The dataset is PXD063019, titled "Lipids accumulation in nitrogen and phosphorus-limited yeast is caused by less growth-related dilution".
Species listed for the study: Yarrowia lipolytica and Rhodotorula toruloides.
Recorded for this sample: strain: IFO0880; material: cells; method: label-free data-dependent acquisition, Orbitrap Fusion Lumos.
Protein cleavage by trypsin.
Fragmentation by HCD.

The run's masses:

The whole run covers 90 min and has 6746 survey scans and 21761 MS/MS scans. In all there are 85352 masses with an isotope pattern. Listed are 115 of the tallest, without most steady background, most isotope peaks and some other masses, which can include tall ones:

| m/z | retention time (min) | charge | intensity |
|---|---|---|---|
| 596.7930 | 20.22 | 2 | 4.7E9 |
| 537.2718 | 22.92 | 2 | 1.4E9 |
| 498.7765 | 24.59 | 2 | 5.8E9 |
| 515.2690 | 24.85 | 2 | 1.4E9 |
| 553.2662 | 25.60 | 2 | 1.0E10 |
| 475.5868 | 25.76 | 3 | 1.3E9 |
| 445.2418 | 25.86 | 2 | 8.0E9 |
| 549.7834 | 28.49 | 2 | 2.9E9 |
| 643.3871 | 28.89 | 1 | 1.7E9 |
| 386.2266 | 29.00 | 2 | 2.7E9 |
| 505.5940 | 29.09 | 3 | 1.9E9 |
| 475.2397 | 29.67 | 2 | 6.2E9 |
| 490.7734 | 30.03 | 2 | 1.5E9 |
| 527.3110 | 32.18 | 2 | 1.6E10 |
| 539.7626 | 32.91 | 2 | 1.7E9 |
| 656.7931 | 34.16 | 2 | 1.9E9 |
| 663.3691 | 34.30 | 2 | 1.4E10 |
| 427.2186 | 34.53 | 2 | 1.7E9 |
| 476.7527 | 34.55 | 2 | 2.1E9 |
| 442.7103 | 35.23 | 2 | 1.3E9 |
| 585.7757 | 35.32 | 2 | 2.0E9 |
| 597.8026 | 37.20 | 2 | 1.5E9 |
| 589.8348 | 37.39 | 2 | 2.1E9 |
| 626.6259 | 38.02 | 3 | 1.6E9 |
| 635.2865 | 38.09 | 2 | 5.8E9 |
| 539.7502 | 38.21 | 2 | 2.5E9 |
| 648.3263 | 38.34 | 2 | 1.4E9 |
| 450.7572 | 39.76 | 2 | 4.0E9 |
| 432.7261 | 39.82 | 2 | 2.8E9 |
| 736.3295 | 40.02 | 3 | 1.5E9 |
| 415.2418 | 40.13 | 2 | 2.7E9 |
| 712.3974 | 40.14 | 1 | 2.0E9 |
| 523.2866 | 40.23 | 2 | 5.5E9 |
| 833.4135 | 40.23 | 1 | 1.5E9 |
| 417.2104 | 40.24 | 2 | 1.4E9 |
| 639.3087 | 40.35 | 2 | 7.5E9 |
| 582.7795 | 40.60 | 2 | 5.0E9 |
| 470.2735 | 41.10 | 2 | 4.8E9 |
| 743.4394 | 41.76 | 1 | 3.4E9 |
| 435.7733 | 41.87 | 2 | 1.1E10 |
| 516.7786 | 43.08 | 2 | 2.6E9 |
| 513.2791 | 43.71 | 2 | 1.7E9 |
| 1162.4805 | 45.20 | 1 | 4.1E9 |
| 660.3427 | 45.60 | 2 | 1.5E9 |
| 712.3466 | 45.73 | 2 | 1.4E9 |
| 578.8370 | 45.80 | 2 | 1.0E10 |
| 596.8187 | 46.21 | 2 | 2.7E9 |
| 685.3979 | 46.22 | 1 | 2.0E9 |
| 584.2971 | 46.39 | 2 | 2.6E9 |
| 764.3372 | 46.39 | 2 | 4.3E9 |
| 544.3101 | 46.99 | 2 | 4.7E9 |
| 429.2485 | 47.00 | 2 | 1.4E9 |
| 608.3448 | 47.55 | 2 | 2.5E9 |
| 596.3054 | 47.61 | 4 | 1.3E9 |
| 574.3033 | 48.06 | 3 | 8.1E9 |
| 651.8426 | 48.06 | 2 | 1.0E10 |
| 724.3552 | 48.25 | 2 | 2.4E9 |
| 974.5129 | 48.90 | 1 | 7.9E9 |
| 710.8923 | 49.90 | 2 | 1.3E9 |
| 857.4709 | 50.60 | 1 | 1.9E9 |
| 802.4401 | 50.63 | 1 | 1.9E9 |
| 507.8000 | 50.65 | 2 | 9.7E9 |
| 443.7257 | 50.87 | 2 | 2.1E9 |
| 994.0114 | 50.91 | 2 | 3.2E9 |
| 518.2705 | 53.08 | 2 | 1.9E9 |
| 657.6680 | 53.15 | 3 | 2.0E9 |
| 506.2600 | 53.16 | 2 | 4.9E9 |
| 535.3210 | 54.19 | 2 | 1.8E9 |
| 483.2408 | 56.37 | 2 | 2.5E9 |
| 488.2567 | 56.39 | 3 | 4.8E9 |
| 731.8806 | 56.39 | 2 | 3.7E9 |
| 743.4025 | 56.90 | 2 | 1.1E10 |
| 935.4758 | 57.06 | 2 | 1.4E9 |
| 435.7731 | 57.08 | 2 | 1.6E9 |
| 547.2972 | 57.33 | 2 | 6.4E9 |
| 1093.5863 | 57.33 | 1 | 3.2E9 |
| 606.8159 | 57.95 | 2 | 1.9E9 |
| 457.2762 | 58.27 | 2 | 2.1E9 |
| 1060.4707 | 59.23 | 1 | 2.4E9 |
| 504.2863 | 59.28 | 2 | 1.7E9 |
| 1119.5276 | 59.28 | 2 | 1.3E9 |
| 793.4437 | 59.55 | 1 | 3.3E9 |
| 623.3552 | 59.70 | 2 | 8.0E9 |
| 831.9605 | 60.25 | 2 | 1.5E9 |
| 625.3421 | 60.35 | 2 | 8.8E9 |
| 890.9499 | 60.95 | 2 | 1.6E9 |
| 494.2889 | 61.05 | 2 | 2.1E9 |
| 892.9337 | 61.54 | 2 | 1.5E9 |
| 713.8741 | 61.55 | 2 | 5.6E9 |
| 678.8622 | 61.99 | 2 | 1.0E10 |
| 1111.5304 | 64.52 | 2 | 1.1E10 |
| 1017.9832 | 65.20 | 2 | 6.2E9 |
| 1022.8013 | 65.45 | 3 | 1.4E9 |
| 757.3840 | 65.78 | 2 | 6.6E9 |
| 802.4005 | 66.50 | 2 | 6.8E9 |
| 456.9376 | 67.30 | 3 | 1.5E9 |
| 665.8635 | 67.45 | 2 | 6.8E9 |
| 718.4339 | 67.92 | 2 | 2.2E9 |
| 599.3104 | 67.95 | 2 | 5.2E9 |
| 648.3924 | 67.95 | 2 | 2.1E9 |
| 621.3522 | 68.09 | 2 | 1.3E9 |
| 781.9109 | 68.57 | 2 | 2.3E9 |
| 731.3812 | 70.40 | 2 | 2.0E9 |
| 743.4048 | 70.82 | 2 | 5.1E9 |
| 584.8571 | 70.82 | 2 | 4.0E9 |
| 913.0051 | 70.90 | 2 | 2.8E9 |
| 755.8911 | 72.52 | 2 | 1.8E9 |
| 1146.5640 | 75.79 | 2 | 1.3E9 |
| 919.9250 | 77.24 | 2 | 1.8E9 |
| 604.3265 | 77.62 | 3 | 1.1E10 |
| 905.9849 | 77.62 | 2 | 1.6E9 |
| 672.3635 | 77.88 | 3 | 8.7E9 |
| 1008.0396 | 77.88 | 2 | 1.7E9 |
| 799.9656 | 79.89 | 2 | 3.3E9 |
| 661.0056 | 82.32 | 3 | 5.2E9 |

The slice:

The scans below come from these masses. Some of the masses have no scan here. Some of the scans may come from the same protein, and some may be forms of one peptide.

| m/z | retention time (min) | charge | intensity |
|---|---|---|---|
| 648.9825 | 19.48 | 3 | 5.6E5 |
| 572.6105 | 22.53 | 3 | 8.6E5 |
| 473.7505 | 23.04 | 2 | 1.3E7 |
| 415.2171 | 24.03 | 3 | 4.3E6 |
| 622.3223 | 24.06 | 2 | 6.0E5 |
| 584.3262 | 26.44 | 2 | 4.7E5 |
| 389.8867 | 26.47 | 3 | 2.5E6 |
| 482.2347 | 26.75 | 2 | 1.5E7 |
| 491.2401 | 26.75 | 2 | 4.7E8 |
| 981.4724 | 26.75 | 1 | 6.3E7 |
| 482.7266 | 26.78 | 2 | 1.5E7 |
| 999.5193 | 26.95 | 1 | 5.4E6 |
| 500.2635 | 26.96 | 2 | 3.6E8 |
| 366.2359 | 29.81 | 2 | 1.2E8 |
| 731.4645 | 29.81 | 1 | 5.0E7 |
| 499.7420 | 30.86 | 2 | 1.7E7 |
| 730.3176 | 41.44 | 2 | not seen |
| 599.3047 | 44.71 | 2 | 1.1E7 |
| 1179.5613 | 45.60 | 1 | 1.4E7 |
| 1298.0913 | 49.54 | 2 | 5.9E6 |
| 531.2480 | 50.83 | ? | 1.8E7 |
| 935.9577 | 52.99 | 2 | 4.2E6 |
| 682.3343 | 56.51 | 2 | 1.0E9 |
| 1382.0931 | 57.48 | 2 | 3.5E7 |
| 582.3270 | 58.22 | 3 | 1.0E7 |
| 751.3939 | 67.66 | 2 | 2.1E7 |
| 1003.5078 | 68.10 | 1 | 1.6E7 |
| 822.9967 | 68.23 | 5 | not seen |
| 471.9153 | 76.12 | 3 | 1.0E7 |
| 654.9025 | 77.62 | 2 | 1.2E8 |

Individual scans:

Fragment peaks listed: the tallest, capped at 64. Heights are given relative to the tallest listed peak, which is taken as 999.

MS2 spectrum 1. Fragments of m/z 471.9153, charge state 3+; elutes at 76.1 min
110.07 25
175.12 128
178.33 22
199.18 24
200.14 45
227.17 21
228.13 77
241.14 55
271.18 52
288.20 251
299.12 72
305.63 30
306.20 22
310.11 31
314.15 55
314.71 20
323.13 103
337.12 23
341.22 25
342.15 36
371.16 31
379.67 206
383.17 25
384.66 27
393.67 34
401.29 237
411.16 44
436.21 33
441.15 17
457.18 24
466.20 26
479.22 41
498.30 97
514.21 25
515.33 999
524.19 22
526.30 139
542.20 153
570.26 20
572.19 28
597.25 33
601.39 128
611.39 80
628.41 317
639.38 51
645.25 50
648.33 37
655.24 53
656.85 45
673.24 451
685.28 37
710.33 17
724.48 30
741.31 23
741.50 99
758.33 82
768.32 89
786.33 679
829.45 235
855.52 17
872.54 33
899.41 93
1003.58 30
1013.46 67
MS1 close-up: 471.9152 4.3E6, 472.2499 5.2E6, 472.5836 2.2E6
Top hit: TGDHMMLLNILR
Match confidence: 0.99
Assignments: {"y1": 175.12, "y2": 288.20, "y3": 401.29, "y4": 515.33, "y5": 628.41, "y5(2+)": 314.71, "y6": 741.50, "y7": 872.54, "y8": 1003.58, "y11(2+)": 656.85, "b4": 411.16, "b5": 542.20, "b6": 673.24, "b6(2+)": 337.12, "b7": 786.33, "b7(2+)": 393.67, "b8": 899.41, "b9": 1013.46, "y2-NH3": 271.18, "y4-NH3": 498.30, "y5-NH3": 611.39, "y5-NH3(2+)": 306.20, "y6-NH3": 724.48, "y7-NH3": 855.52, "y11-NH3(2+)": 648.33, "b5-H2O": 524.19, "b7-H2O": 768.32, "b7-H2O(2+)": 384.66, "a4": 383.17, "a5": 514.21, "a6": 645.25, "a7": 758.33, "int. LL-CO": 199.18, "int. LN-CO": 200.14, "int. LL": 227.17, "int. LN": 228.13, "int. GDH": 310.11, "int. LLN": 341.22, "int. GDHM": 441.15, "immonium H": 110.07}

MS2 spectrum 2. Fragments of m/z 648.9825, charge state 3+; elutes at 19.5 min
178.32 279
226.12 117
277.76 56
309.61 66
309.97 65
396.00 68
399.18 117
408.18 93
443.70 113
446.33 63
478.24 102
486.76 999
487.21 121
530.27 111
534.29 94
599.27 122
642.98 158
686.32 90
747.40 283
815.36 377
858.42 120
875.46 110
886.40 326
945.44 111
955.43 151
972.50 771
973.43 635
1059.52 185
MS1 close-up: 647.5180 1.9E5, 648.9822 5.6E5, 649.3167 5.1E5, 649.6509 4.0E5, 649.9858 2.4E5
Top hit: ERANGASEASPQVNGSGSVK
Match confidence: 0.90
Assignments: {"y6": 534.29, "y8": 747.40, "y9": 875.46, "y10": 972.50, "y10(2+)": 486.76, "y11": 1059.52, "y11(2+)": 530.27, "b7": 686.32, "b8": 815.36, "b8(2+)": 408.18, "b9": 886.40, "b9(2+)": 443.70, "b10": 973.43, "y9-NH3": 858.42, "y10-NH3(2+)": 478.24, "b8-H2O(2+)": 399.18, "b10-H2O": 955.43, "a10": 945.44, "precursor-H2O(3+)": 642.98, "int. PQ": 226.12}

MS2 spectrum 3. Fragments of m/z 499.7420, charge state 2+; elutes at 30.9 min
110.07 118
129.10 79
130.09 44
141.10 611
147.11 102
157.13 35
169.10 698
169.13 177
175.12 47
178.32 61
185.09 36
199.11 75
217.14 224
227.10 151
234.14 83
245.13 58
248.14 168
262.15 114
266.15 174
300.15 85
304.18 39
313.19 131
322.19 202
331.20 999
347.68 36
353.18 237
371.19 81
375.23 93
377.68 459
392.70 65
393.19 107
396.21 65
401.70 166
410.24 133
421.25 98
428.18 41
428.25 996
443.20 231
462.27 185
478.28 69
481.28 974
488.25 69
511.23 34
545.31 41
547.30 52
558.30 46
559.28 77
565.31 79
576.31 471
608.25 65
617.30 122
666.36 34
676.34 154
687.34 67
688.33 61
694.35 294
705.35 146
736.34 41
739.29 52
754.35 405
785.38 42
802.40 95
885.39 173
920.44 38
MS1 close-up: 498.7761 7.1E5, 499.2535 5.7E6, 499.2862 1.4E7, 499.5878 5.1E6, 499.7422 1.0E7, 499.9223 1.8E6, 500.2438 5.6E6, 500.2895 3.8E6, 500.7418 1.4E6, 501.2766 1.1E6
Top hit: IMHEC[Nethylmaleimide]IK
Match confidence: 0.99
Assignments: {"y1": 147.11, "y3": 488.25, "y4": 617.30, "y5": 754.35, "y5(2+)": 377.68, "y6": 885.39, "y6(2+)": 443.20, "b2": 245.13, "b4": 511.23, "b5": 739.29, "y1-H2O": 129.10, "y1-NH3": 130.09, "y5-H2O": 736.34, "a2": 217.14, "immonium H": 110.07}
Another precursor seems to contribute: AIHVGSEPENSISR/3 at m/z 499.25, with y1 175.12, y2 262.15, b3 322.19, y3 375.23, b4 421.25, y4 462.27, b5 478.28, b6 565.31, y5 576.31, b7 694.35, y6 705.35, y7 802.40, b9 920.44

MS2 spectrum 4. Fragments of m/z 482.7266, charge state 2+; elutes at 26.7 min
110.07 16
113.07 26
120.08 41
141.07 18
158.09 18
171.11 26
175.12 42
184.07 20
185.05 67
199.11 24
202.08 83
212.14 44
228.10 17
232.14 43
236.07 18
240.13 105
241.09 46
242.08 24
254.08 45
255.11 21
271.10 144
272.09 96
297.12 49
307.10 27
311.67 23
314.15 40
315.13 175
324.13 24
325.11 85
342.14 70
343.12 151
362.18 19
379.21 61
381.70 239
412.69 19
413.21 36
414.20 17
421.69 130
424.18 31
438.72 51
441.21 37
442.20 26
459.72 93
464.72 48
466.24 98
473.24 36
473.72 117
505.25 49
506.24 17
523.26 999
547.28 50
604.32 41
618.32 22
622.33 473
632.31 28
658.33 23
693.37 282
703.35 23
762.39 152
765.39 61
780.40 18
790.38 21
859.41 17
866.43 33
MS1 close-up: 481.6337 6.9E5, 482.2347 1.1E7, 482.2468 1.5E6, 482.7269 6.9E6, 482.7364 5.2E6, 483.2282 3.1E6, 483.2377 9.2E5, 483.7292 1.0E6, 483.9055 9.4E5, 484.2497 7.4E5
Top hit: SN[Ammonia-loss]SAVGSFGR
Match confidence: 0.75
Assignments: {"y1": 175.12, "y2": 232.14, "y3": 379.21, "y4": 466.24, "y5": 523.26, "y6": 622.33, "y6(2+)": 311.67, "y7": 693.37, "y8": 780.40, "b2": 185.05, "b3": 272.09, "b4": 343.12, "b5": 442.20, "y1-NH3": 158.09, "y3-NH3": 362.18, "y5-H2O": 505.25, "y5-NH3": 506.24, "y6-H2O": 604.32, "y8-H2O": 762.39, "y8-H2O(2+)": 381.70, "y9-H2O": 859.41, "b3-H2O": 254.08, "b4-H2O": 325.11, "b5-H2O": 424.18, "a4": 315.13, "a5": 414.20, "precursor-H2O(2+)": 473.72, "int. AV": 171.11, "immonium F": 120.08}

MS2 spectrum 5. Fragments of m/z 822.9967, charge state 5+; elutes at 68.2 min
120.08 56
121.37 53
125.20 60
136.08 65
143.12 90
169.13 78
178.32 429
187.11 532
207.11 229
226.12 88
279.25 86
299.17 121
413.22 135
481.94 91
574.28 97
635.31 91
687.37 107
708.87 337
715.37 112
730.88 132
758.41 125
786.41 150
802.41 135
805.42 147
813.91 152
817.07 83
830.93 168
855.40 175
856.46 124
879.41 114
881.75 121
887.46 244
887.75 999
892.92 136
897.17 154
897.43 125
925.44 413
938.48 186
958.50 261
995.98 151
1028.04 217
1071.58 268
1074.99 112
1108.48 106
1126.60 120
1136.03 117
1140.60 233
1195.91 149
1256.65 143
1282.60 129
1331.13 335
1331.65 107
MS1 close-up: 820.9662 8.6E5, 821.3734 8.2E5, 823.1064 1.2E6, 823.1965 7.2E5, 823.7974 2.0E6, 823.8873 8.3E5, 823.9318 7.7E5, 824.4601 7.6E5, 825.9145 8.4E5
Top hit: VAQNIPIEEGHYVPPSEEMDTNGPLHSQHVLGMLSER
Match confidence: 0.90
Assignments: {"y5": 635.31, "y7": 805.42, "y11": 1256.65, "y15(2+)": 830.93, "y17(2+)": 938.48, "y18(2+)": 995.98, "y23(2+)": 1282.60, "y23(3+)": 855.40, "y24(2+)": 1331.13, "y24(3+)": 887.75, "y32(3+)": 1195.91, "b3": 299.17, "b4": 413.22, "y8-NH3": 887.46, "b15-H2O(2+)": 813.91, "a2": 143.12, "immonium Y": 136.08}
Another precursor seems to contribute: LDPTFLATAEGSPVAR/2 at m/z 822.93, with b5 574.28, b6 687.37, b7 758.41, y8 786.41, y10 958.50, y11 1071.58

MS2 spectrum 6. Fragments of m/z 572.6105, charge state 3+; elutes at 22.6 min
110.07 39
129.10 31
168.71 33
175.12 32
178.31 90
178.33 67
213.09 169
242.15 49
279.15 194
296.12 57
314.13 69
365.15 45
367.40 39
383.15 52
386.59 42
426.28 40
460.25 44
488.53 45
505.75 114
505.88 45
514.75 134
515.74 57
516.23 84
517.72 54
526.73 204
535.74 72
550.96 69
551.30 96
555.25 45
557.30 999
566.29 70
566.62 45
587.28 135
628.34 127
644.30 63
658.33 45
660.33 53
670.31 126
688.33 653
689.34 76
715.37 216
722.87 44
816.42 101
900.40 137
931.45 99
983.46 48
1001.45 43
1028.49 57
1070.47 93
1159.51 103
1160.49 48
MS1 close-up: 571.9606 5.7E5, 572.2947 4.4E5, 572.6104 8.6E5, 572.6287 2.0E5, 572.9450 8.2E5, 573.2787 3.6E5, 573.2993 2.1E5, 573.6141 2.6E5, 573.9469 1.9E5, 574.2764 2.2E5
Top hit: REETATPDTSAPSTPR
Match confidence: 0.99
Assignments: {"y1": 175.12, "y4": 460.25, "y5": 557.30, "y5(2+)": 279.15, "y6": 628.34, "y7": 715.37, "y8": 816.42, "y9": 931.45, "y10": 1028.49, "y10(2+)": 514.75, "b4": 516.23, "b5": 587.28, "b6": 688.33, "b8": 900.40, "b9": 1001.45, "b11": 1159.51, "y10-H2O(2+)": 505.75, "b6-H2O": 670.31, "b9-H2O": 983.46, "b10-H2O": 1070.47, "b10-H2O(2+)": 535.74, "int. PD": 213.09, "int. TPD-H2O": 296.12, "int. TPD": 314.13}

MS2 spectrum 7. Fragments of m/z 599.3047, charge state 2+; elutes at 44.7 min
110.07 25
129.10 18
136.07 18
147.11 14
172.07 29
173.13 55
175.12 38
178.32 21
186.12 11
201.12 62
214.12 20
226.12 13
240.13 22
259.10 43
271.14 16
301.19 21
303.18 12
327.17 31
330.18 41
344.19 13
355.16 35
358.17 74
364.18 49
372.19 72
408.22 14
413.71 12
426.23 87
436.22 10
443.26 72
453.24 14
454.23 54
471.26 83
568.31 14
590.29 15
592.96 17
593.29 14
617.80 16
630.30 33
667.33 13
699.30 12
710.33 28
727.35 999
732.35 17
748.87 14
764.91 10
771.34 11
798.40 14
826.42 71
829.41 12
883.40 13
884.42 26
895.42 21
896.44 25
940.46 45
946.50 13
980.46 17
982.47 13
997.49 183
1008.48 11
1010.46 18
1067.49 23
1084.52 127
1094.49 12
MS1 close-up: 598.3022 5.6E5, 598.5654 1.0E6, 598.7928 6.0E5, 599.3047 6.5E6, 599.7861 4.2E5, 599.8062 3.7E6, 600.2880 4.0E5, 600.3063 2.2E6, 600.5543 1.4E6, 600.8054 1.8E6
Top hit: LSGNVPC[Nethylmaleimide]VQR
Match confidence: 0.99
Assignments: {"y1": 175.12, "y2": 303.18, "y4": 630.30, "y5": 727.35, "y5(2+)": 364.18, "y6": 826.42, "y6(2+)": 413.71, "y7": 940.46, "y8": 997.49, "y9": 1084.52, "b2": 201.12, "b4": 372.19, "b5": 471.26, "b6": 568.31, "b8": 895.42, "y5-NH3": 710.33, "y8-NH3": 980.46, "y9-NH3": 1067.49, "b3-H2O": 240.13, "b4-NH3": 355.16, "b5-H2O": 453.24, "b5-NH3": 454.23, "a2": 173.13, "a4": 344.19, "a5": 443.26, "precursor-H2O(2+)": 590.29, "int. GN": 172.07, "int. NV-CO": 186.12, "int. NV": 214.12, "int. SGN": 259.10, "int. GNV": 271.14, "int. SGNV": 358.17}

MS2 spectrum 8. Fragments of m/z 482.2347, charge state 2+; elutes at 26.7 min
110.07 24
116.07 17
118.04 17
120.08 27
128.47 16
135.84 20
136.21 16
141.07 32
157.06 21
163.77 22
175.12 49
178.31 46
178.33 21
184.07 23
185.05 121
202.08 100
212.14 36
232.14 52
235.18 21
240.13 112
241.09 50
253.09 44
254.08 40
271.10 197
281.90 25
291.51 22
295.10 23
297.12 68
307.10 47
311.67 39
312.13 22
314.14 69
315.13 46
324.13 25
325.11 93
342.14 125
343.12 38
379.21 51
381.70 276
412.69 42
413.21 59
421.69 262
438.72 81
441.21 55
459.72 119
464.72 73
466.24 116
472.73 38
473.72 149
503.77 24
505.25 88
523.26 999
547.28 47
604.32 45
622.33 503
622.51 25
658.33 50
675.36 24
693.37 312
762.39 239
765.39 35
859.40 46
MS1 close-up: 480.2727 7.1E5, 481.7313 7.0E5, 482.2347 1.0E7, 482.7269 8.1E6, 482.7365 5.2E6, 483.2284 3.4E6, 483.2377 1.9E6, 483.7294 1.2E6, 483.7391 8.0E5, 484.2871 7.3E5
Top hit: SNS[Dehydrated]AVGSFGR
Match confidence: 0.90
Assignments: {"y1": 175.12, "y2": 232.14, "y3": 379.21, "y4": 466.24, "y5": 523.26, "y6": 622.33, "y6(2+)": 311.67, "y7": 693.37, "y8": 762.39, "y8(2+)": 381.70, "y9(2+)": 438.72, "b2": 202.08, "b3": 271.10, "b4": 342.14, "b5": 441.21, "y5-H2O": 505.25, "y6-H2O": 604.32, "y7-H2O": 675.36, "y9-NH3": 859.40, "b2-H2O": 184.07, "b2-NH3": 185.05, "b3-H2O": 253.09, "b3-NH3": 254.08, "b4-H2O": 324.13, "b4-NH3": 325.11, "a4": 314.14, "a5": 413.21, "precursor-NH3(2+)": 473.72, "int. S[Dehydrated]A": 141.07, "int. S[Dehydrated]AV": 240.13, "immonium F": 120.08}

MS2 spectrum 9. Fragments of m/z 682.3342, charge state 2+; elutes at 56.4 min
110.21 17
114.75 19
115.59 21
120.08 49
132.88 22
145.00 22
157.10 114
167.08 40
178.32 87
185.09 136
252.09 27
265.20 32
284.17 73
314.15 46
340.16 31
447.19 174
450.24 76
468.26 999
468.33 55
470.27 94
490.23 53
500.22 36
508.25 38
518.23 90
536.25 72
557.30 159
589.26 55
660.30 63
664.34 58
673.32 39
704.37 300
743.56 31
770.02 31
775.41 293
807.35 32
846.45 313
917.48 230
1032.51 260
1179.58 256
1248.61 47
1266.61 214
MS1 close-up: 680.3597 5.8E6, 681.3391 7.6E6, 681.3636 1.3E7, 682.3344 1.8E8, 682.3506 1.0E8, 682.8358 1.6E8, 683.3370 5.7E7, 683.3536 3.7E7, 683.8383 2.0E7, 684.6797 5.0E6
Top hit: PSFDAAAFSPTPR
Match confidence: 0.99
Assignments: {"y4": 470.27, "y5": 557.30, "y6": 704.37, "y7": 775.41, "y8": 846.45, "y9": 917.48, "y10": 1032.51, "y11": 1179.58, "y12": 1266.61, "b2": 185.09, "b4": 447.19, "b5": 518.23, "b6": 589.26, "b7": 660.30, "y9-H2O(2+)": 450.24, "y10-NH3(2+)": 508.25, "y12-H2O": 1248.61, "b2-H2O": 167.08, "b3-H2O": 314.15, "b5-H2O": 500.22, "a2": 157.10, "a5": 490.23, "immonium F": 120.08}

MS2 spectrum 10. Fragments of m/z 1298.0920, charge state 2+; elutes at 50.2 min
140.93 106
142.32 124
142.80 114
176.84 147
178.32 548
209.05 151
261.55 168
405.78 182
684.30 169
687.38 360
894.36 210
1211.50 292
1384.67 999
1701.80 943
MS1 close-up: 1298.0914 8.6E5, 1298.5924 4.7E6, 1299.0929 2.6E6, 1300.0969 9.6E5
Top hit: SSSSSTAQASPGYPLQDEDSPIQSR
Match confidence: 0.60
Assignments: {"y6": 687.38, "y12": 1384.67, "y15": 1701.80, "b13": 1211.50}

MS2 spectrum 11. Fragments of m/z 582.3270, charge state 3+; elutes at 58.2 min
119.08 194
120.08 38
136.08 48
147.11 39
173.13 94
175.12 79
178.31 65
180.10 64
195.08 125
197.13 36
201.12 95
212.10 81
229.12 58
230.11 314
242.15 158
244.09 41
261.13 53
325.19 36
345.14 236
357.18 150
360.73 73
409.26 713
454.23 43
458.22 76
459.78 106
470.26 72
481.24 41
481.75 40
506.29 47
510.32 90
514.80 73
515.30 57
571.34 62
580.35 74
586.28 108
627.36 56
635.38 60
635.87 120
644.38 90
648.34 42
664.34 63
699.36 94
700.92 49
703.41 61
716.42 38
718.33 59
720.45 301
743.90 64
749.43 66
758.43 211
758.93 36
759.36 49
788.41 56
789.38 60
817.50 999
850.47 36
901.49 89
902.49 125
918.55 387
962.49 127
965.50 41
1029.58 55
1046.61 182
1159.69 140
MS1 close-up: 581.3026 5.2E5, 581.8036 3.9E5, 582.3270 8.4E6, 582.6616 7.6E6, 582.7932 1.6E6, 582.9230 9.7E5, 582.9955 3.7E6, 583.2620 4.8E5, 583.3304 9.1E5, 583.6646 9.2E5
Top hit: TQDLQLQTPPLHVVR
Match confidence: 0.99
Assignments: {"y1": 175.12, "y4": 510.32, "y6": 720.45, "y6(2+)": 360.73, "y7": 817.50, "y7(2+)": 409.26, "y8": 918.55, "y8(2+)": 459.78, "y9": 1046.61, "y10": 1159.69, "y10(2+)": 580.35, "y11(2+)": 644.38, "y12(2+)": 700.92, "y13(2+)": 758.43, "b2": 230.11, "b3": 345.14, "b4": 458.22, "b5": 586.28, "b6": 699.36, "y9-NH3": 1029.58, "y9-H2O(2+)": 514.80, "y9-NH3(2+)": 515.30, "y10-H2O(2+)": 571.34, "y11-H2O(2+)": 635.38, "y11-NH3(2+)": 635.87, "y13-H2O(2+)": 749.43, "b2-H2O": 212.10, "int. DL-CO": 201.12, "int. DL": 229.12, "int. LQ": 242.15, "int. QD": 244.09, "int. QDL": 357.18, "int. DLQL": 470.26}

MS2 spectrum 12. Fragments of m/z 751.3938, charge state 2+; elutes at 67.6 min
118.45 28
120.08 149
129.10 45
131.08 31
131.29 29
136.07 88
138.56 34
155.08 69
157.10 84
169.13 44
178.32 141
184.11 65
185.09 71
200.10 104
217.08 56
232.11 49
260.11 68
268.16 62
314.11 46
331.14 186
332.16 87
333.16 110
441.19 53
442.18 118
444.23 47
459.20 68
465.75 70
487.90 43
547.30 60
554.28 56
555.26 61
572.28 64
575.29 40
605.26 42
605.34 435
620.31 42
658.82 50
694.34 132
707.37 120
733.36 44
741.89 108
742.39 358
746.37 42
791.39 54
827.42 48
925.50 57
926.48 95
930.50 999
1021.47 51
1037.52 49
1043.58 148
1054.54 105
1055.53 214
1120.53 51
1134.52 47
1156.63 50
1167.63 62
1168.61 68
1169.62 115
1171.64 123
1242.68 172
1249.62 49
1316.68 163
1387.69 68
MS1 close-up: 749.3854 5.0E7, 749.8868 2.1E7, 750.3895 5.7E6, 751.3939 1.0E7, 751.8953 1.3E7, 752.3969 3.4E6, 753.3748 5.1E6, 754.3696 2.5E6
Top hit: QMAQLPLDPVYAR
Match confidence: 0.90
Assignments: {"y5": 605.34, "y8": 930.50, "y8(2+)": 465.75, "y9": 1043.58, "y10": 1171.64, "y11": 1242.68, "b2": 260.11, "b3": 331.14, "b4": 459.20, "b5": 572.28, "b3-NH3": 314.11, "b4-H2O": 441.19, "b4-NH3": 442.18, "b5-H2O": 554.28, "b5-NH3": 555.26, "a2": 232.11, "precursor-H2O(2+)": 742.39, "int. AQ": 200.10, "int. MAQL": 444.23, "immonium Y": 136.07}

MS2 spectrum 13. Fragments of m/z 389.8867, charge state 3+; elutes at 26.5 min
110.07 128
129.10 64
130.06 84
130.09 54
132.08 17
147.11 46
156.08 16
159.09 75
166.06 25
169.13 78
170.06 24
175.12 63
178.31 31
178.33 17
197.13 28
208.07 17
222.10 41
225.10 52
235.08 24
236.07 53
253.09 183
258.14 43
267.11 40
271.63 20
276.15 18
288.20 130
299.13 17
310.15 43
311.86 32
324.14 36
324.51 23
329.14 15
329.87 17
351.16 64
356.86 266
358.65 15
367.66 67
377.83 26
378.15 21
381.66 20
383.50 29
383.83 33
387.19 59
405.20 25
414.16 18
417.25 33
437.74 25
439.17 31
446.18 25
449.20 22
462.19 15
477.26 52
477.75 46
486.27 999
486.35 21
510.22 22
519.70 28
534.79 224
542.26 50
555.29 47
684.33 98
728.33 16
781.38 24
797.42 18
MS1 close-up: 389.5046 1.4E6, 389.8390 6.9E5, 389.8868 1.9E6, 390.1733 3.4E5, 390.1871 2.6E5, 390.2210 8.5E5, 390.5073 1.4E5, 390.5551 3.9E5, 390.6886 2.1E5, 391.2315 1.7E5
Top hit: VPPSRVDEIR
Match confidence: 0.99
Assignments: {"y1": 175.12, "y2": 288.20, "y3": 417.25, "y7(2+)": 437.74, "y8(2+)": 486.27, "y8(3+)": 324.51, "y9(2+)": 534.79, "y9(3+)": 356.86, "b2": 197.13, "y8-H2O(2+)": 477.26, "y8-NH3(2+)": 477.75, "a2": 169.13, "int. PSRVD": 555.29, "int. PSRVDE": 684.33}
Another precursor seems to contribute: DHWWHEEK/3 at m/z 389.50, with y1 147.11, b2 253.09, y2 276.15, y3 405.20, b3 439.17, y4 542.26, y5 728.33

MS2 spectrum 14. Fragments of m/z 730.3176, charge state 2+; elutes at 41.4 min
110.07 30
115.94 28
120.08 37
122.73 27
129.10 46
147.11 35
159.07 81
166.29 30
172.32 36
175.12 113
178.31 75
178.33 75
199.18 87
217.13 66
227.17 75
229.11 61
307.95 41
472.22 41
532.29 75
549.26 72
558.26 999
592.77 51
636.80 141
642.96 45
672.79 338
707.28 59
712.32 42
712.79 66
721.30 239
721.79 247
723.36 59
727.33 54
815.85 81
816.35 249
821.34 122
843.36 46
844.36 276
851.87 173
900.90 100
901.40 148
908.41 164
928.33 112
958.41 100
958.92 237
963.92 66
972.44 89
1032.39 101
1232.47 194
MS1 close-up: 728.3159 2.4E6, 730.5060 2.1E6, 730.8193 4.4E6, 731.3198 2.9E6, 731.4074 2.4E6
Top hit: no reliable match

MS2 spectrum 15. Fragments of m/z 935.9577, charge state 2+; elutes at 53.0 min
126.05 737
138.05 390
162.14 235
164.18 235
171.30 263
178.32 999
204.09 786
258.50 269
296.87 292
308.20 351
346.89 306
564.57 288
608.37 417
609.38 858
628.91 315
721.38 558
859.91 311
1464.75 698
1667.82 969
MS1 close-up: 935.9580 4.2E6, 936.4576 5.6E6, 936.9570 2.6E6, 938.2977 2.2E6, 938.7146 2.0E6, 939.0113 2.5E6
Top hit: no confident match

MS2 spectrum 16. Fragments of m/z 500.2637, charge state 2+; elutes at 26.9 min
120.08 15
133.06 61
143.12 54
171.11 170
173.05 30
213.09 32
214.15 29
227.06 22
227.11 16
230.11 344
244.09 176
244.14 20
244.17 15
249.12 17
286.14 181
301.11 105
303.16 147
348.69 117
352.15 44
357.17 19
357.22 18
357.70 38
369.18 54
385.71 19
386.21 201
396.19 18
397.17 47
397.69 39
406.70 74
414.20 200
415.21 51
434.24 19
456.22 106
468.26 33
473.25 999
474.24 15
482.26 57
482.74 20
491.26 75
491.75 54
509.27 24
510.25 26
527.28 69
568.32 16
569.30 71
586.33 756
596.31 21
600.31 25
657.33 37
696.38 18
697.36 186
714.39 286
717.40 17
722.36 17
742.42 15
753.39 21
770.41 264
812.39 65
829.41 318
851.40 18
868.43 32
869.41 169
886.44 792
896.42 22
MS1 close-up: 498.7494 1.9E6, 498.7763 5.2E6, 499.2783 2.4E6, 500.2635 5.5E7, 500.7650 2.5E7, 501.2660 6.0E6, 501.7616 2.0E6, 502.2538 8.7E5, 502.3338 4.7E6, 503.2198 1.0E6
Top hit: LGDQLSRPN
Match confidence: 0.99
Assignments: {"y1": 133.06, "y2": 230.11, "y3": 386.21, "y4": 473.25, "y5": 586.33, "y6": 714.39, "y6(2+)": 357.70, "y7": 829.41, "y7(2+)": 415.21, "y8": 886.44, "b2": 171.11, "b3": 286.14, "b4": 414.20, "b5": 527.28, "b7": 770.41, "b7(2+)": 385.71, "b8(2+)": 434.24, "y2-NH3": 213.09, "y4-NH3": 456.22, "y5-H2O": 568.32, "y5-NH3": 569.30, "y6-H2O": 696.38, "y6-NH3": 697.36, "y6-H2O(2+)": 348.69, "y7-NH3": 812.39, "y7-NH3(2+)": 406.70, "y8-H2O": 868.43, "y8-NH3": 869.41, "b4-H2O": 396.19, "b4-NH3": 397.17, "b5-H2O": 509.27, "b5-NH3": 510.25, "b7-NH3": 753.39, "a2": 143.12, "a7": 742.42, "precursor-H2O(2+)": 491.26, "precursor-NH3(2+)": 491.75, "int. GD": 173.05, "int. DQ": 244.09, "int. SR": 244.14, "int. GDQ": 301.11, "int. DQL": 357.17, "int. LSR": 357.22}

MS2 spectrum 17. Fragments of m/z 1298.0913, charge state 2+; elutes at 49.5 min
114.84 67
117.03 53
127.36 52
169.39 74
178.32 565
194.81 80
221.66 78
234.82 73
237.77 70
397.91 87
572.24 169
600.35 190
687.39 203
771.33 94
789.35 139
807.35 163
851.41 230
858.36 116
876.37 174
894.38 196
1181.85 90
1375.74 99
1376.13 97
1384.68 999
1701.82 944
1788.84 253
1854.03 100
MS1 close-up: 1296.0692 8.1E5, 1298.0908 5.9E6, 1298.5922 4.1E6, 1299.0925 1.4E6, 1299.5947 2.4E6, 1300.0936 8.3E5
Top hit: SSSSSTAQASPGYPLQDEDSPIQSR
Match confidence: 0.60
Assignments: {"y5": 600.35, "y6": 687.39, "y12": 1384.68, "y15": 1701.82, "y15(2+)": 851.41, "y16": 1788.84, "b9": 807.35, "b10": 894.38, "b9-H2O": 789.35, "b10-H2O": 876.37}

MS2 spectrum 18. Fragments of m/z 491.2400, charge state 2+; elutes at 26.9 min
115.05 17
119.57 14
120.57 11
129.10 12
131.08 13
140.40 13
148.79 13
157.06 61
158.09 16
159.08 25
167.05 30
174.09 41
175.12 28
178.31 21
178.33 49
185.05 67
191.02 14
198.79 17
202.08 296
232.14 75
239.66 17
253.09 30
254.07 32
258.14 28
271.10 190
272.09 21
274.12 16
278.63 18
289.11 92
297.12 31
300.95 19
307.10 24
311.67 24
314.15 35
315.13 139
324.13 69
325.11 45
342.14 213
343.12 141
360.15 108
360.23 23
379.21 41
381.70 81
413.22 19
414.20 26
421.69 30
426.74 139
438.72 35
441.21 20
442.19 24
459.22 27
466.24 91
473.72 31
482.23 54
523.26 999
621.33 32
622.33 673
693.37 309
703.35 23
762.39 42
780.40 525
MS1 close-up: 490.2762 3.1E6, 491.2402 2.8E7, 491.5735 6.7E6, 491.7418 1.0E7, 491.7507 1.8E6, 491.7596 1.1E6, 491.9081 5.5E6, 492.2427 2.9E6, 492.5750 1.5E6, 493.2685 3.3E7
Compared with scan 8, this peptide measures about 18.01 Da heavier. The peaks in common include scan 8's y1, y2, y3, y4, y5, y6, y6(2+) and y7. Moved by the same mass: that scan's b3 to 289.11, b4 to 360.15, b5 to 459.22, y8 to 780.40.
Top hit: SNSAVGSFGR
Match confidence: 0.99
Assignments: {"y1": 175.12, "y2": 232.14, "y3": 379.21, "y4": 466.24, "y5": 523.26, "y6": 622.33, "y6(2+)": 311.67, "y7": 693.37, "y8": 780.40, "b2": 202.08, "b3": 289.11, "b4": 360.15, "b5": 459.22, "y1-NH3": 158.09, "y8-H2O": 762.39, "y8-H2O(2+)": 381.70, "y9-H2O(2+)": 438.72, "b2-NH3": 185.05, "b3-H2O": 271.10, "b3-NH3": 272.09, "b4-H2O": 342.14, "b4-NH3": 343.12, "b5-NH3": 442.19, "a2": 174.09, "precursor-H2O(2+)": 482.23, "int. SA-CO": 131.08, "int. SA": 159.08, "int. SAV": 258.14}

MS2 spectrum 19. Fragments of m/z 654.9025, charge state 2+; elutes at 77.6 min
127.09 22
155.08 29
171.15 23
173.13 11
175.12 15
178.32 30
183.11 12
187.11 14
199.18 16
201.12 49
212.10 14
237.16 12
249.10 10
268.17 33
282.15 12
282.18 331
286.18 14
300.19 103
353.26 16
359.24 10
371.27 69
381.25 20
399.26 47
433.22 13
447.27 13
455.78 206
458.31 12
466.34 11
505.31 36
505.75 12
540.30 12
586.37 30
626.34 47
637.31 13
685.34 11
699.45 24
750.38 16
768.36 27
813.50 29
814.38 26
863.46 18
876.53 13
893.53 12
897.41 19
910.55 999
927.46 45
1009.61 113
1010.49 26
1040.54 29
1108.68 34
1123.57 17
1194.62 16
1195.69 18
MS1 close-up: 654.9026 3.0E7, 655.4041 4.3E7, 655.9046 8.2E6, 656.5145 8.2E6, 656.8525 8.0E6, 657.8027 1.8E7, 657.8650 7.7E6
Top hit: LSVVPNLQVLAR
Match confidence: 0.99
Assignments: {"y1": 175.12, "y3": 359.24, "y4": 458.31, "y5": 586.37, "y6": 699.45, "y7": 813.50, "y8": 910.55, "y8(2+)": 455.78, "y9": 1009.61, "y9(2+)": 505.31, "y10": 1108.68, "b2": 201.12, "b3": 300.19, "b4": 399.26, "y8-NH3": 893.53, "y8-NH3(2+)": 447.27, "b2-H2O": 183.11, "b3-H2O": 282.18, "b4-H2O": 381.25, "a2": 173.13, "a4": 371.27, "int. SV": 187.11, "int. PN": 212.10, "int. SVV-H2O": 268.17, "int. SVV": 286.18}

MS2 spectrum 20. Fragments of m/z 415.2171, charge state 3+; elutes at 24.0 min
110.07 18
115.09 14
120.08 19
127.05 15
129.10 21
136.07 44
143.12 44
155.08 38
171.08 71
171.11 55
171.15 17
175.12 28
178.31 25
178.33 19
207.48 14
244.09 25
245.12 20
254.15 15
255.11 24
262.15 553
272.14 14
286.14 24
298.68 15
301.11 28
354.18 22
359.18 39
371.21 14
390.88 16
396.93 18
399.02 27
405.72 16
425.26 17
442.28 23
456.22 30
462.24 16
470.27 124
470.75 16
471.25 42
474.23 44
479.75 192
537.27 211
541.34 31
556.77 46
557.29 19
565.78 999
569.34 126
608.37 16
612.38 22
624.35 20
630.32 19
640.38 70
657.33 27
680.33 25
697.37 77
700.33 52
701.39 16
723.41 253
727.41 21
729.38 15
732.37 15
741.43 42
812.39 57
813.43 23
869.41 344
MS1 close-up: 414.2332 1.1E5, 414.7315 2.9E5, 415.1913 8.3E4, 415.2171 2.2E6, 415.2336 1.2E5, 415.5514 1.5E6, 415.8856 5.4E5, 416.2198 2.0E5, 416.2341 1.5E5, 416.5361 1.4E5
Compared with scan 16, the neutral mass is about 244.12 Da heavier. The peaks in common include scan 16's b2 and b3. Moved by the same mass, divided by the ion's charge: that scan's y2 to 474.23 (y4 here), y6(2+) to 479.75 (y8(2+) here), y7(2+) to 537.27 (y9(2+) here).
Top hit: LGDQLSRPN[Deamidated]SR
Match confidence: 0.99
Assignments: {"y1": 175.12, "y2": 262.15, "y4": 474.23, "y6(2+)": 359.18, "y8(2+)": 479.75, "y9(2+)": 537.27, "y10(2+)": 565.78, "b2": 171.11, "b3": 286.14, "y2-NH3": 245.12, "y4-H2O": 456.22, "y6-NH3": 700.33, "y8-H2O(2+)": 470.75, "y8-NH3(2+)": 471.25, "y10-H2O(2+)": 556.77, "a2": 143.12, "int. DQ": 244.09, "int. GDQ": 301.11}

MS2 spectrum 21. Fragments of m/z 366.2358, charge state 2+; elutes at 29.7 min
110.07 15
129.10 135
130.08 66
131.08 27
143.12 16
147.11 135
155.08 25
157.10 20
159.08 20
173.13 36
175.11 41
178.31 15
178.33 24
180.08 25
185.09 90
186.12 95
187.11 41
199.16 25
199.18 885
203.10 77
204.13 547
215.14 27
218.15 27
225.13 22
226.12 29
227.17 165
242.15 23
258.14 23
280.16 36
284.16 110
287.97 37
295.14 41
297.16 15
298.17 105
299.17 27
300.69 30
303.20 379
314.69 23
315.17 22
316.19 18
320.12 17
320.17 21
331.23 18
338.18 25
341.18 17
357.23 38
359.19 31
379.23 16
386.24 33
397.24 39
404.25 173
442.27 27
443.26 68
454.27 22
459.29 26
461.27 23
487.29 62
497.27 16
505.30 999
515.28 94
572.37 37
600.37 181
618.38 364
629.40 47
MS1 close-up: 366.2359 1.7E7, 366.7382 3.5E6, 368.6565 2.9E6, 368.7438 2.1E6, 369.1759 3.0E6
Top hit: LLTTVGK
Match confidence: 0.98
Assignments: {"y1": 147.11, "y2": 204.13, "y3": 303.20, "y4": 404.25, "y5": 505.30, "y6": 618.38, "b2": 227.17, "y1-H2O": 129.10, "y1-NH3": 130.08, "y2-H2O": 186.12, "y2-NH3": 187.11, "y4-H2O": 386.24, "y5-H2O": 487.29, "y6-H2O": 600.37, "y6-H2O(2+)": 300.69, "a2": 199.18, "precursor-H2O(2+)": 357.23, "int. VG": 157.10, "int. TT-CO": 175.11, "int. TT-H2O": 185.09, "int. TT": 203.10, "int. LT": 215.14, "int. TVG": 258.14, "int. LTT-H2O": 298.17, "int. LTT": 316.19, "int. TTVG": 359.19}

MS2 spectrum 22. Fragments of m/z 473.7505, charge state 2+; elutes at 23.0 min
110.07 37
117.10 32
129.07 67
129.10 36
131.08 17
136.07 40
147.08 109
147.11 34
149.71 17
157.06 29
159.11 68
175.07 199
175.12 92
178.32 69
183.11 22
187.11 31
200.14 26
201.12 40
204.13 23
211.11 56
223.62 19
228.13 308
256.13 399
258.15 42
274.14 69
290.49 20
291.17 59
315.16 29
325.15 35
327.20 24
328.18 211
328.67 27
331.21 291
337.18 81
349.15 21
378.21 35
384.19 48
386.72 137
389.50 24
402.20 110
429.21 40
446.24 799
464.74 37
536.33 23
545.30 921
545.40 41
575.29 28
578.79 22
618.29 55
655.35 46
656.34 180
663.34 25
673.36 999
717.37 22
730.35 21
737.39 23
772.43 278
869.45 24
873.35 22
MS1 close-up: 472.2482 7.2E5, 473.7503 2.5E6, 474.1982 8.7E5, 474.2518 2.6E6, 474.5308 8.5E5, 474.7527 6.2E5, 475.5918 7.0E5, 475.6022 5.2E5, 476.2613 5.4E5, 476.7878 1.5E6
Top hit: SSVQVDGVR
Match confidence: 0.99
Assignments: {"y1": 175.12, "y3": 331.21, "y4": 446.24, "y4(2+)": 223.62, "y5": 545.30, "y6": 673.36, "y6(2+)": 337.18, "y7": 772.43, "y7(2+)": 386.72, "b2": 175.07, "b3": 274.14, "b4": 402.20, "y4-NH3": 429.21, "y6-H2O": 655.35, "y6-NH3": 656.34, "y6-H2O(2+)": 328.18, "y6-NH3(2+)": 328.67, "y7-NH3(2+)": 378.21, "b2-H2O": 157.06, "b3-H2O": 256.13, "b4-H2O": 384.19, "a2": 147.08, "precursor-H2O(2+)": 464.74, "int. SV-CO": 159.11, "int. SV": 187.11, "int. VQ-CO": 200.14, "int. VQ": 228.13, "int. SVQ": 315.16, "int. VQV": 327.20}

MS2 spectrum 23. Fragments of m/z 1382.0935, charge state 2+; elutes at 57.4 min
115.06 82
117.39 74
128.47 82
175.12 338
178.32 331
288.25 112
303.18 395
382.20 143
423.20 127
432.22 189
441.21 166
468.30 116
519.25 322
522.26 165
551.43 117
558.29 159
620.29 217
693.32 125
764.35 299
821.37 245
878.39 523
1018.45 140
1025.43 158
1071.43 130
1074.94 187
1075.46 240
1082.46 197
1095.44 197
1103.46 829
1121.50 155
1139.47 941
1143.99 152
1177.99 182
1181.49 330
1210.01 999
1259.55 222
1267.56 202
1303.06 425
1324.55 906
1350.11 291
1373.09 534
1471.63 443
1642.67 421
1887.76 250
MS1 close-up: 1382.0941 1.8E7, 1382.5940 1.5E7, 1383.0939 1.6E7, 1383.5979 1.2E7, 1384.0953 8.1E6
Top hit: SASVGGVGGGFGGMGNFGQGGM[Oxidation]GGGSTSEQR
Match confidence: 0.99
Assignments: {"y1": 175.12, "y2": 303.18, "y3": 432.22, "y4": 519.25, "y5": 620.29, "y7": 764.35, "y8": 821.37, "y9": 878.39, "y10": 1025.43, "y11": 1082.46, "y12": 1139.47, "y14": 1324.55, "y15": 1471.63, "y17": 1642.67, "y20": 1887.76, "y23(2+)": 1074.94, "y24(2+)": 1103.46, "y26(2+)": 1181.49, "y27(2+)": 1210.01, "y28(2+)": 1259.55, "y29(2+)": 1303.06, "b7": 558.29, "b14": 1121.50, "y11-CH4SO": 1018.45, "y25-H2O(2+)": 1143.99, "b6-H2O": 441.21, "precursor-H2O(2+)": 1373.09}

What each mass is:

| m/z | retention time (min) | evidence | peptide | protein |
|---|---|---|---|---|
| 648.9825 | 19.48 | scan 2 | ERANGASEASPQVNGSGSVK | RNA helicase (A0A0K3CQ33) |
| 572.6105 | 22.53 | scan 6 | REETATPDTSAPSTPR | BY PROTMAP: gi|472587272|gb|EMS24771.1| translation initiation factor eIF-4F [Rhodosporidium toruloides NP11] gi|647401199|emb|CDR47281.1| RHTO0S14e01486g1_1 [Rhodosporidium toruloides] (A0A0K3CEB0) |
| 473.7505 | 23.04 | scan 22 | SSVQVDGVR | BY PROTMAP: gi|472587272|gb|EMS24771.1| translation initiation factor eIF-4F [Rhodosporidium toruloides NP11] gi|647401199|emb|CDR47281.1| RHTO0S14e01486g1_1 [Rhodosporidium toruloides] (A0A0K3CEB0) |
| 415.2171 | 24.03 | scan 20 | LGDQLSRPN[Deamidated]SR | BY PROTMAP: gi|472587272|gb|EMS24771.1| translation initiation factor eIF-4F [Rhodosporidium toruloides NP11] gi|647401199|emb|CDR47281.1| RHTO0S14e01486g1_1 [Rhodosporidium toruloides] (A0A0K3CEB0) |
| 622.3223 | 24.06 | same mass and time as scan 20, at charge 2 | LGDQLSRPN[Deamidated]SR | BY PROTMAP: gi|472587272|gb|EMS24771.1| translation initiation factor eIF-4F [Rhodosporidium toruloides NP11] gi|647401199|emb|CDR47281.1| RHTO0S14e01486g1_1 [Rhodosporidium toruloides] (A0A0K3CEB0) |
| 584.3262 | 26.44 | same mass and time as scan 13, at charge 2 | VPPSRVDEIR | BY PROTMAP: gi|472587272|gb|EMS24771.1| translation initiation factor eIF-4F [Rhodosporidium toruloides NP11] gi|647401199|emb|CDR47281.1| RHTO0S14e01486g1_1 [Rhodosporidium toruloides] (A0A0K3CEB0) |
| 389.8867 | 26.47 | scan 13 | VPPSRVDEIR | BY PROTMAP: gi|472587272|gb|EMS24771.1| translation initiation factor eIF-4F [Rhodosporidium toruloides NP11] gi|647401199|emb|CDR47281.1| RHTO0S14e01486g1_1 [Rhodosporidium toruloides] (A0A0K3CEB0) |
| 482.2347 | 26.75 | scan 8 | SNS[Dehydrated]AVGSFGR | BY PROTMAP: gi|472587272|gb|EMS24771.1| translation initiation factor eIF-4F [Rhodosporidium toruloides NP11] gi|647401199|emb|CDR47281.1| RHTO0S14e01486g1_1 [Rhodosporidium toruloides] (A0A0K3CEB0) |
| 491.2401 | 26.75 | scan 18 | SNSAVGSFGR | BY PROTMAP: gi|472587272|gb|EMS24771.1| translation initiation factor eIF-4F [Rhodosporidium toruloides NP11] gi|647401199|emb|CDR47281.1| RHTO0S14e01486g1_1 [Rhodosporidium toruloides] (A0A0K3CEB0) |
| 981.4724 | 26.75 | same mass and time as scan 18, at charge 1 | SNSAVGSFGR | BY PROTMAP: gi|472587272|gb|EMS24771.1| translation initiation factor eIF-4F [Rhodosporidium toruloides NP11] gi|647401199|emb|CDR47281.1| RHTO0S14e01486g1_1 [Rhodosporidium toruloides] (A0A0K3CEB0) |
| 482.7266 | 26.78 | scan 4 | SN[Ammonia-loss]SAVGSFGR (uncertain) | BY PROTMAP: gi|472587272|gb|EMS24771.1| translation initiation factor eIF-4F [Rhodosporidium toruloides NP11] gi|647401199|emb|CDR47281.1| RHTO0S14e01486g1_1 [Rhodosporidium toruloides] (A0A0K3CEB0), if the peptide is right |
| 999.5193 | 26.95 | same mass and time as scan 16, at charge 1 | LGDQLSRPN | BY PROTMAP: gi|472587272|gb|EMS24771.1| translation initiation factor eIF-4F [Rhodosporidium toruloides NP11] gi|647401199|emb|CDR47281.1| RHTO0S14e01486g1_1 [Rhodosporidium toruloides] (A0A0K3CEB0) |
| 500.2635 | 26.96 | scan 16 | LGDQLSRPN | BY PROTMAP: gi|472587272|gb|EMS24771.1| translation initiation factor eIF-4F [Rhodosporidium toruloides NP11] gi|647401199|emb|CDR47281.1| RHTO0S14e01486g1_1 [Rhodosporidium toruloides] (A0A0K3CEB0) |
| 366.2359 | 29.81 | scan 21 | LLTTVGK | BY PROTMAP: gi|472587272|gb|EMS24771.1| translation initiation factor eIF-4F [Rhodosporidium toruloides NP11] gi|647401199|emb|CDR47281.1| RHTO0S14e01486g1_1 [Rhodosporidium toruloides] (A0A0K3CEB0) |
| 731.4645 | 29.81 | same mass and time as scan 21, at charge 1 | LLTTVGK | BY PROTMAP: gi|472587272|gb|EMS24771.1| translation initiation factor eIF-4F [Rhodosporidium toruloides NP11] gi|647401199|emb|CDR47281.1| RHTO0S14e01486g1_1 [Rhodosporidium toruloides] (A0A0K3CEB0) |
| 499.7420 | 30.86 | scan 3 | IMHEC[Nethylmaleimide]IK | BY PROTMAP: gi|472587272|gb|EMS24771.1| translation initiation factor eIF-4F [Rhodosporidium toruloides NP11] gi|647401199|emb|CDR47281.1| RHTO0S14e01486g1_1 [Rhodosporidium toruloides] (A0A0K3CEB0) |
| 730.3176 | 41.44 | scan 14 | unknown | - |
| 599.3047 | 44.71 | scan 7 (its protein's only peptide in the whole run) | LSGNVPC[Nethylmaleimide]VQR | RHTO0S15e04016g1_1 (A0A061BEY0) (rests on one peptide) |
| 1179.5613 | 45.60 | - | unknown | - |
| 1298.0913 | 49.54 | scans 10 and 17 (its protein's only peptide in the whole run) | SSSSSTAQASPGYPLQDEDSPIQSR (uncertain) | BY PROTMAP: gi|647395809|emb|CDR37525.1| RHTO0S02e15984g1_1 [Rhodosporidium toruloides] (A0A0K3CDD7), if the peptide is right (rests on one peptide) |
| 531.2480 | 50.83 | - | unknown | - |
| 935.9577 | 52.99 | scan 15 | unknown | - |
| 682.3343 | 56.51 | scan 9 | PSFDAAAFSPTPR | BY PROTMAP: gi|472587272|gb|EMS24771.1| translation initiation factor eIF-4F [Rhodosporidium toruloides NP11] gi|647401199|emb|CDR47281.1| RHTO0S14e01486g1_1 [Rhodosporidium toruloides] (A0A0K3CEB0) |
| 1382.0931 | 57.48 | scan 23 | SASVGGVGGGFGGMGNFGQGGM[Oxidation]GGGSTSEQR | BY PROTMAP: gi|472587272|gb|EMS24771.1| translation initiation factor eIF-4F [Rhodosporidium toruloides NP11] gi|647401199|emb|CDR47281.1| RHTO0S14e01486g1_1 [Rhodosporidium toruloides] (A0A0K3CEB0) |
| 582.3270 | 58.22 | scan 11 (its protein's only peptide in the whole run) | TQDLQLQTPPLHVVR | Uncharacterized protein (A0A0K3CH12) (rests on one peptide) |
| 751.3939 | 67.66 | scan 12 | QMAQLPLDPVYAR | RNA helicase (A0A0K3CQ33) |
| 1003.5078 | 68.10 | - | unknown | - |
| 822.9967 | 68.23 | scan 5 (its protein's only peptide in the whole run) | VAQNIPIEEGHYVPPSEEMDTNGPLHSQHVLGMLSER | FGENESH: predicted gene_9.96 protein (A0A0K3CGS1) (rests on one peptide) |
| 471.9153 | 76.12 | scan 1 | TGDHMMLLNILR | RNA helicase (A0A0K3CQ33) |
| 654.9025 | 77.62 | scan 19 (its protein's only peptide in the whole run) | LSVVPNLQVLAR | Calcium-transporting ATPase (A0A061AQS3) (rests on one peptide) |

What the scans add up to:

- Scans 1, 2 and 12: 3 peptides of RNA helicase (FGENESH: predicted gene_14.1, A0A0K3CQ33). These scans cover residues 71-90, 574-586 and 635-646 of its 787 residues.
- Scans 3, 6, 8, 9, 13, 16, 18, 20, 21, 22 and 23: 10 peptides of BY PROTMAP: gi|472587272|gb|EMS24771.1| translation initiation factor eIF-4F [Rhodosporidium toruloides NP11] gi|647401199|emb|CDR47281.1| RHTO0S14e01486g1_1 [Rhodosporidium toruloides] (FGENESH: predicted gene_2.561, A0A0K3CEB0). These scans cover residues 248-266, 640-652, 784-799, 1001-1041, 1333-1339, 1359-1365 and 1451-1461 of its 1744 residues. Scan 4 may belong here too.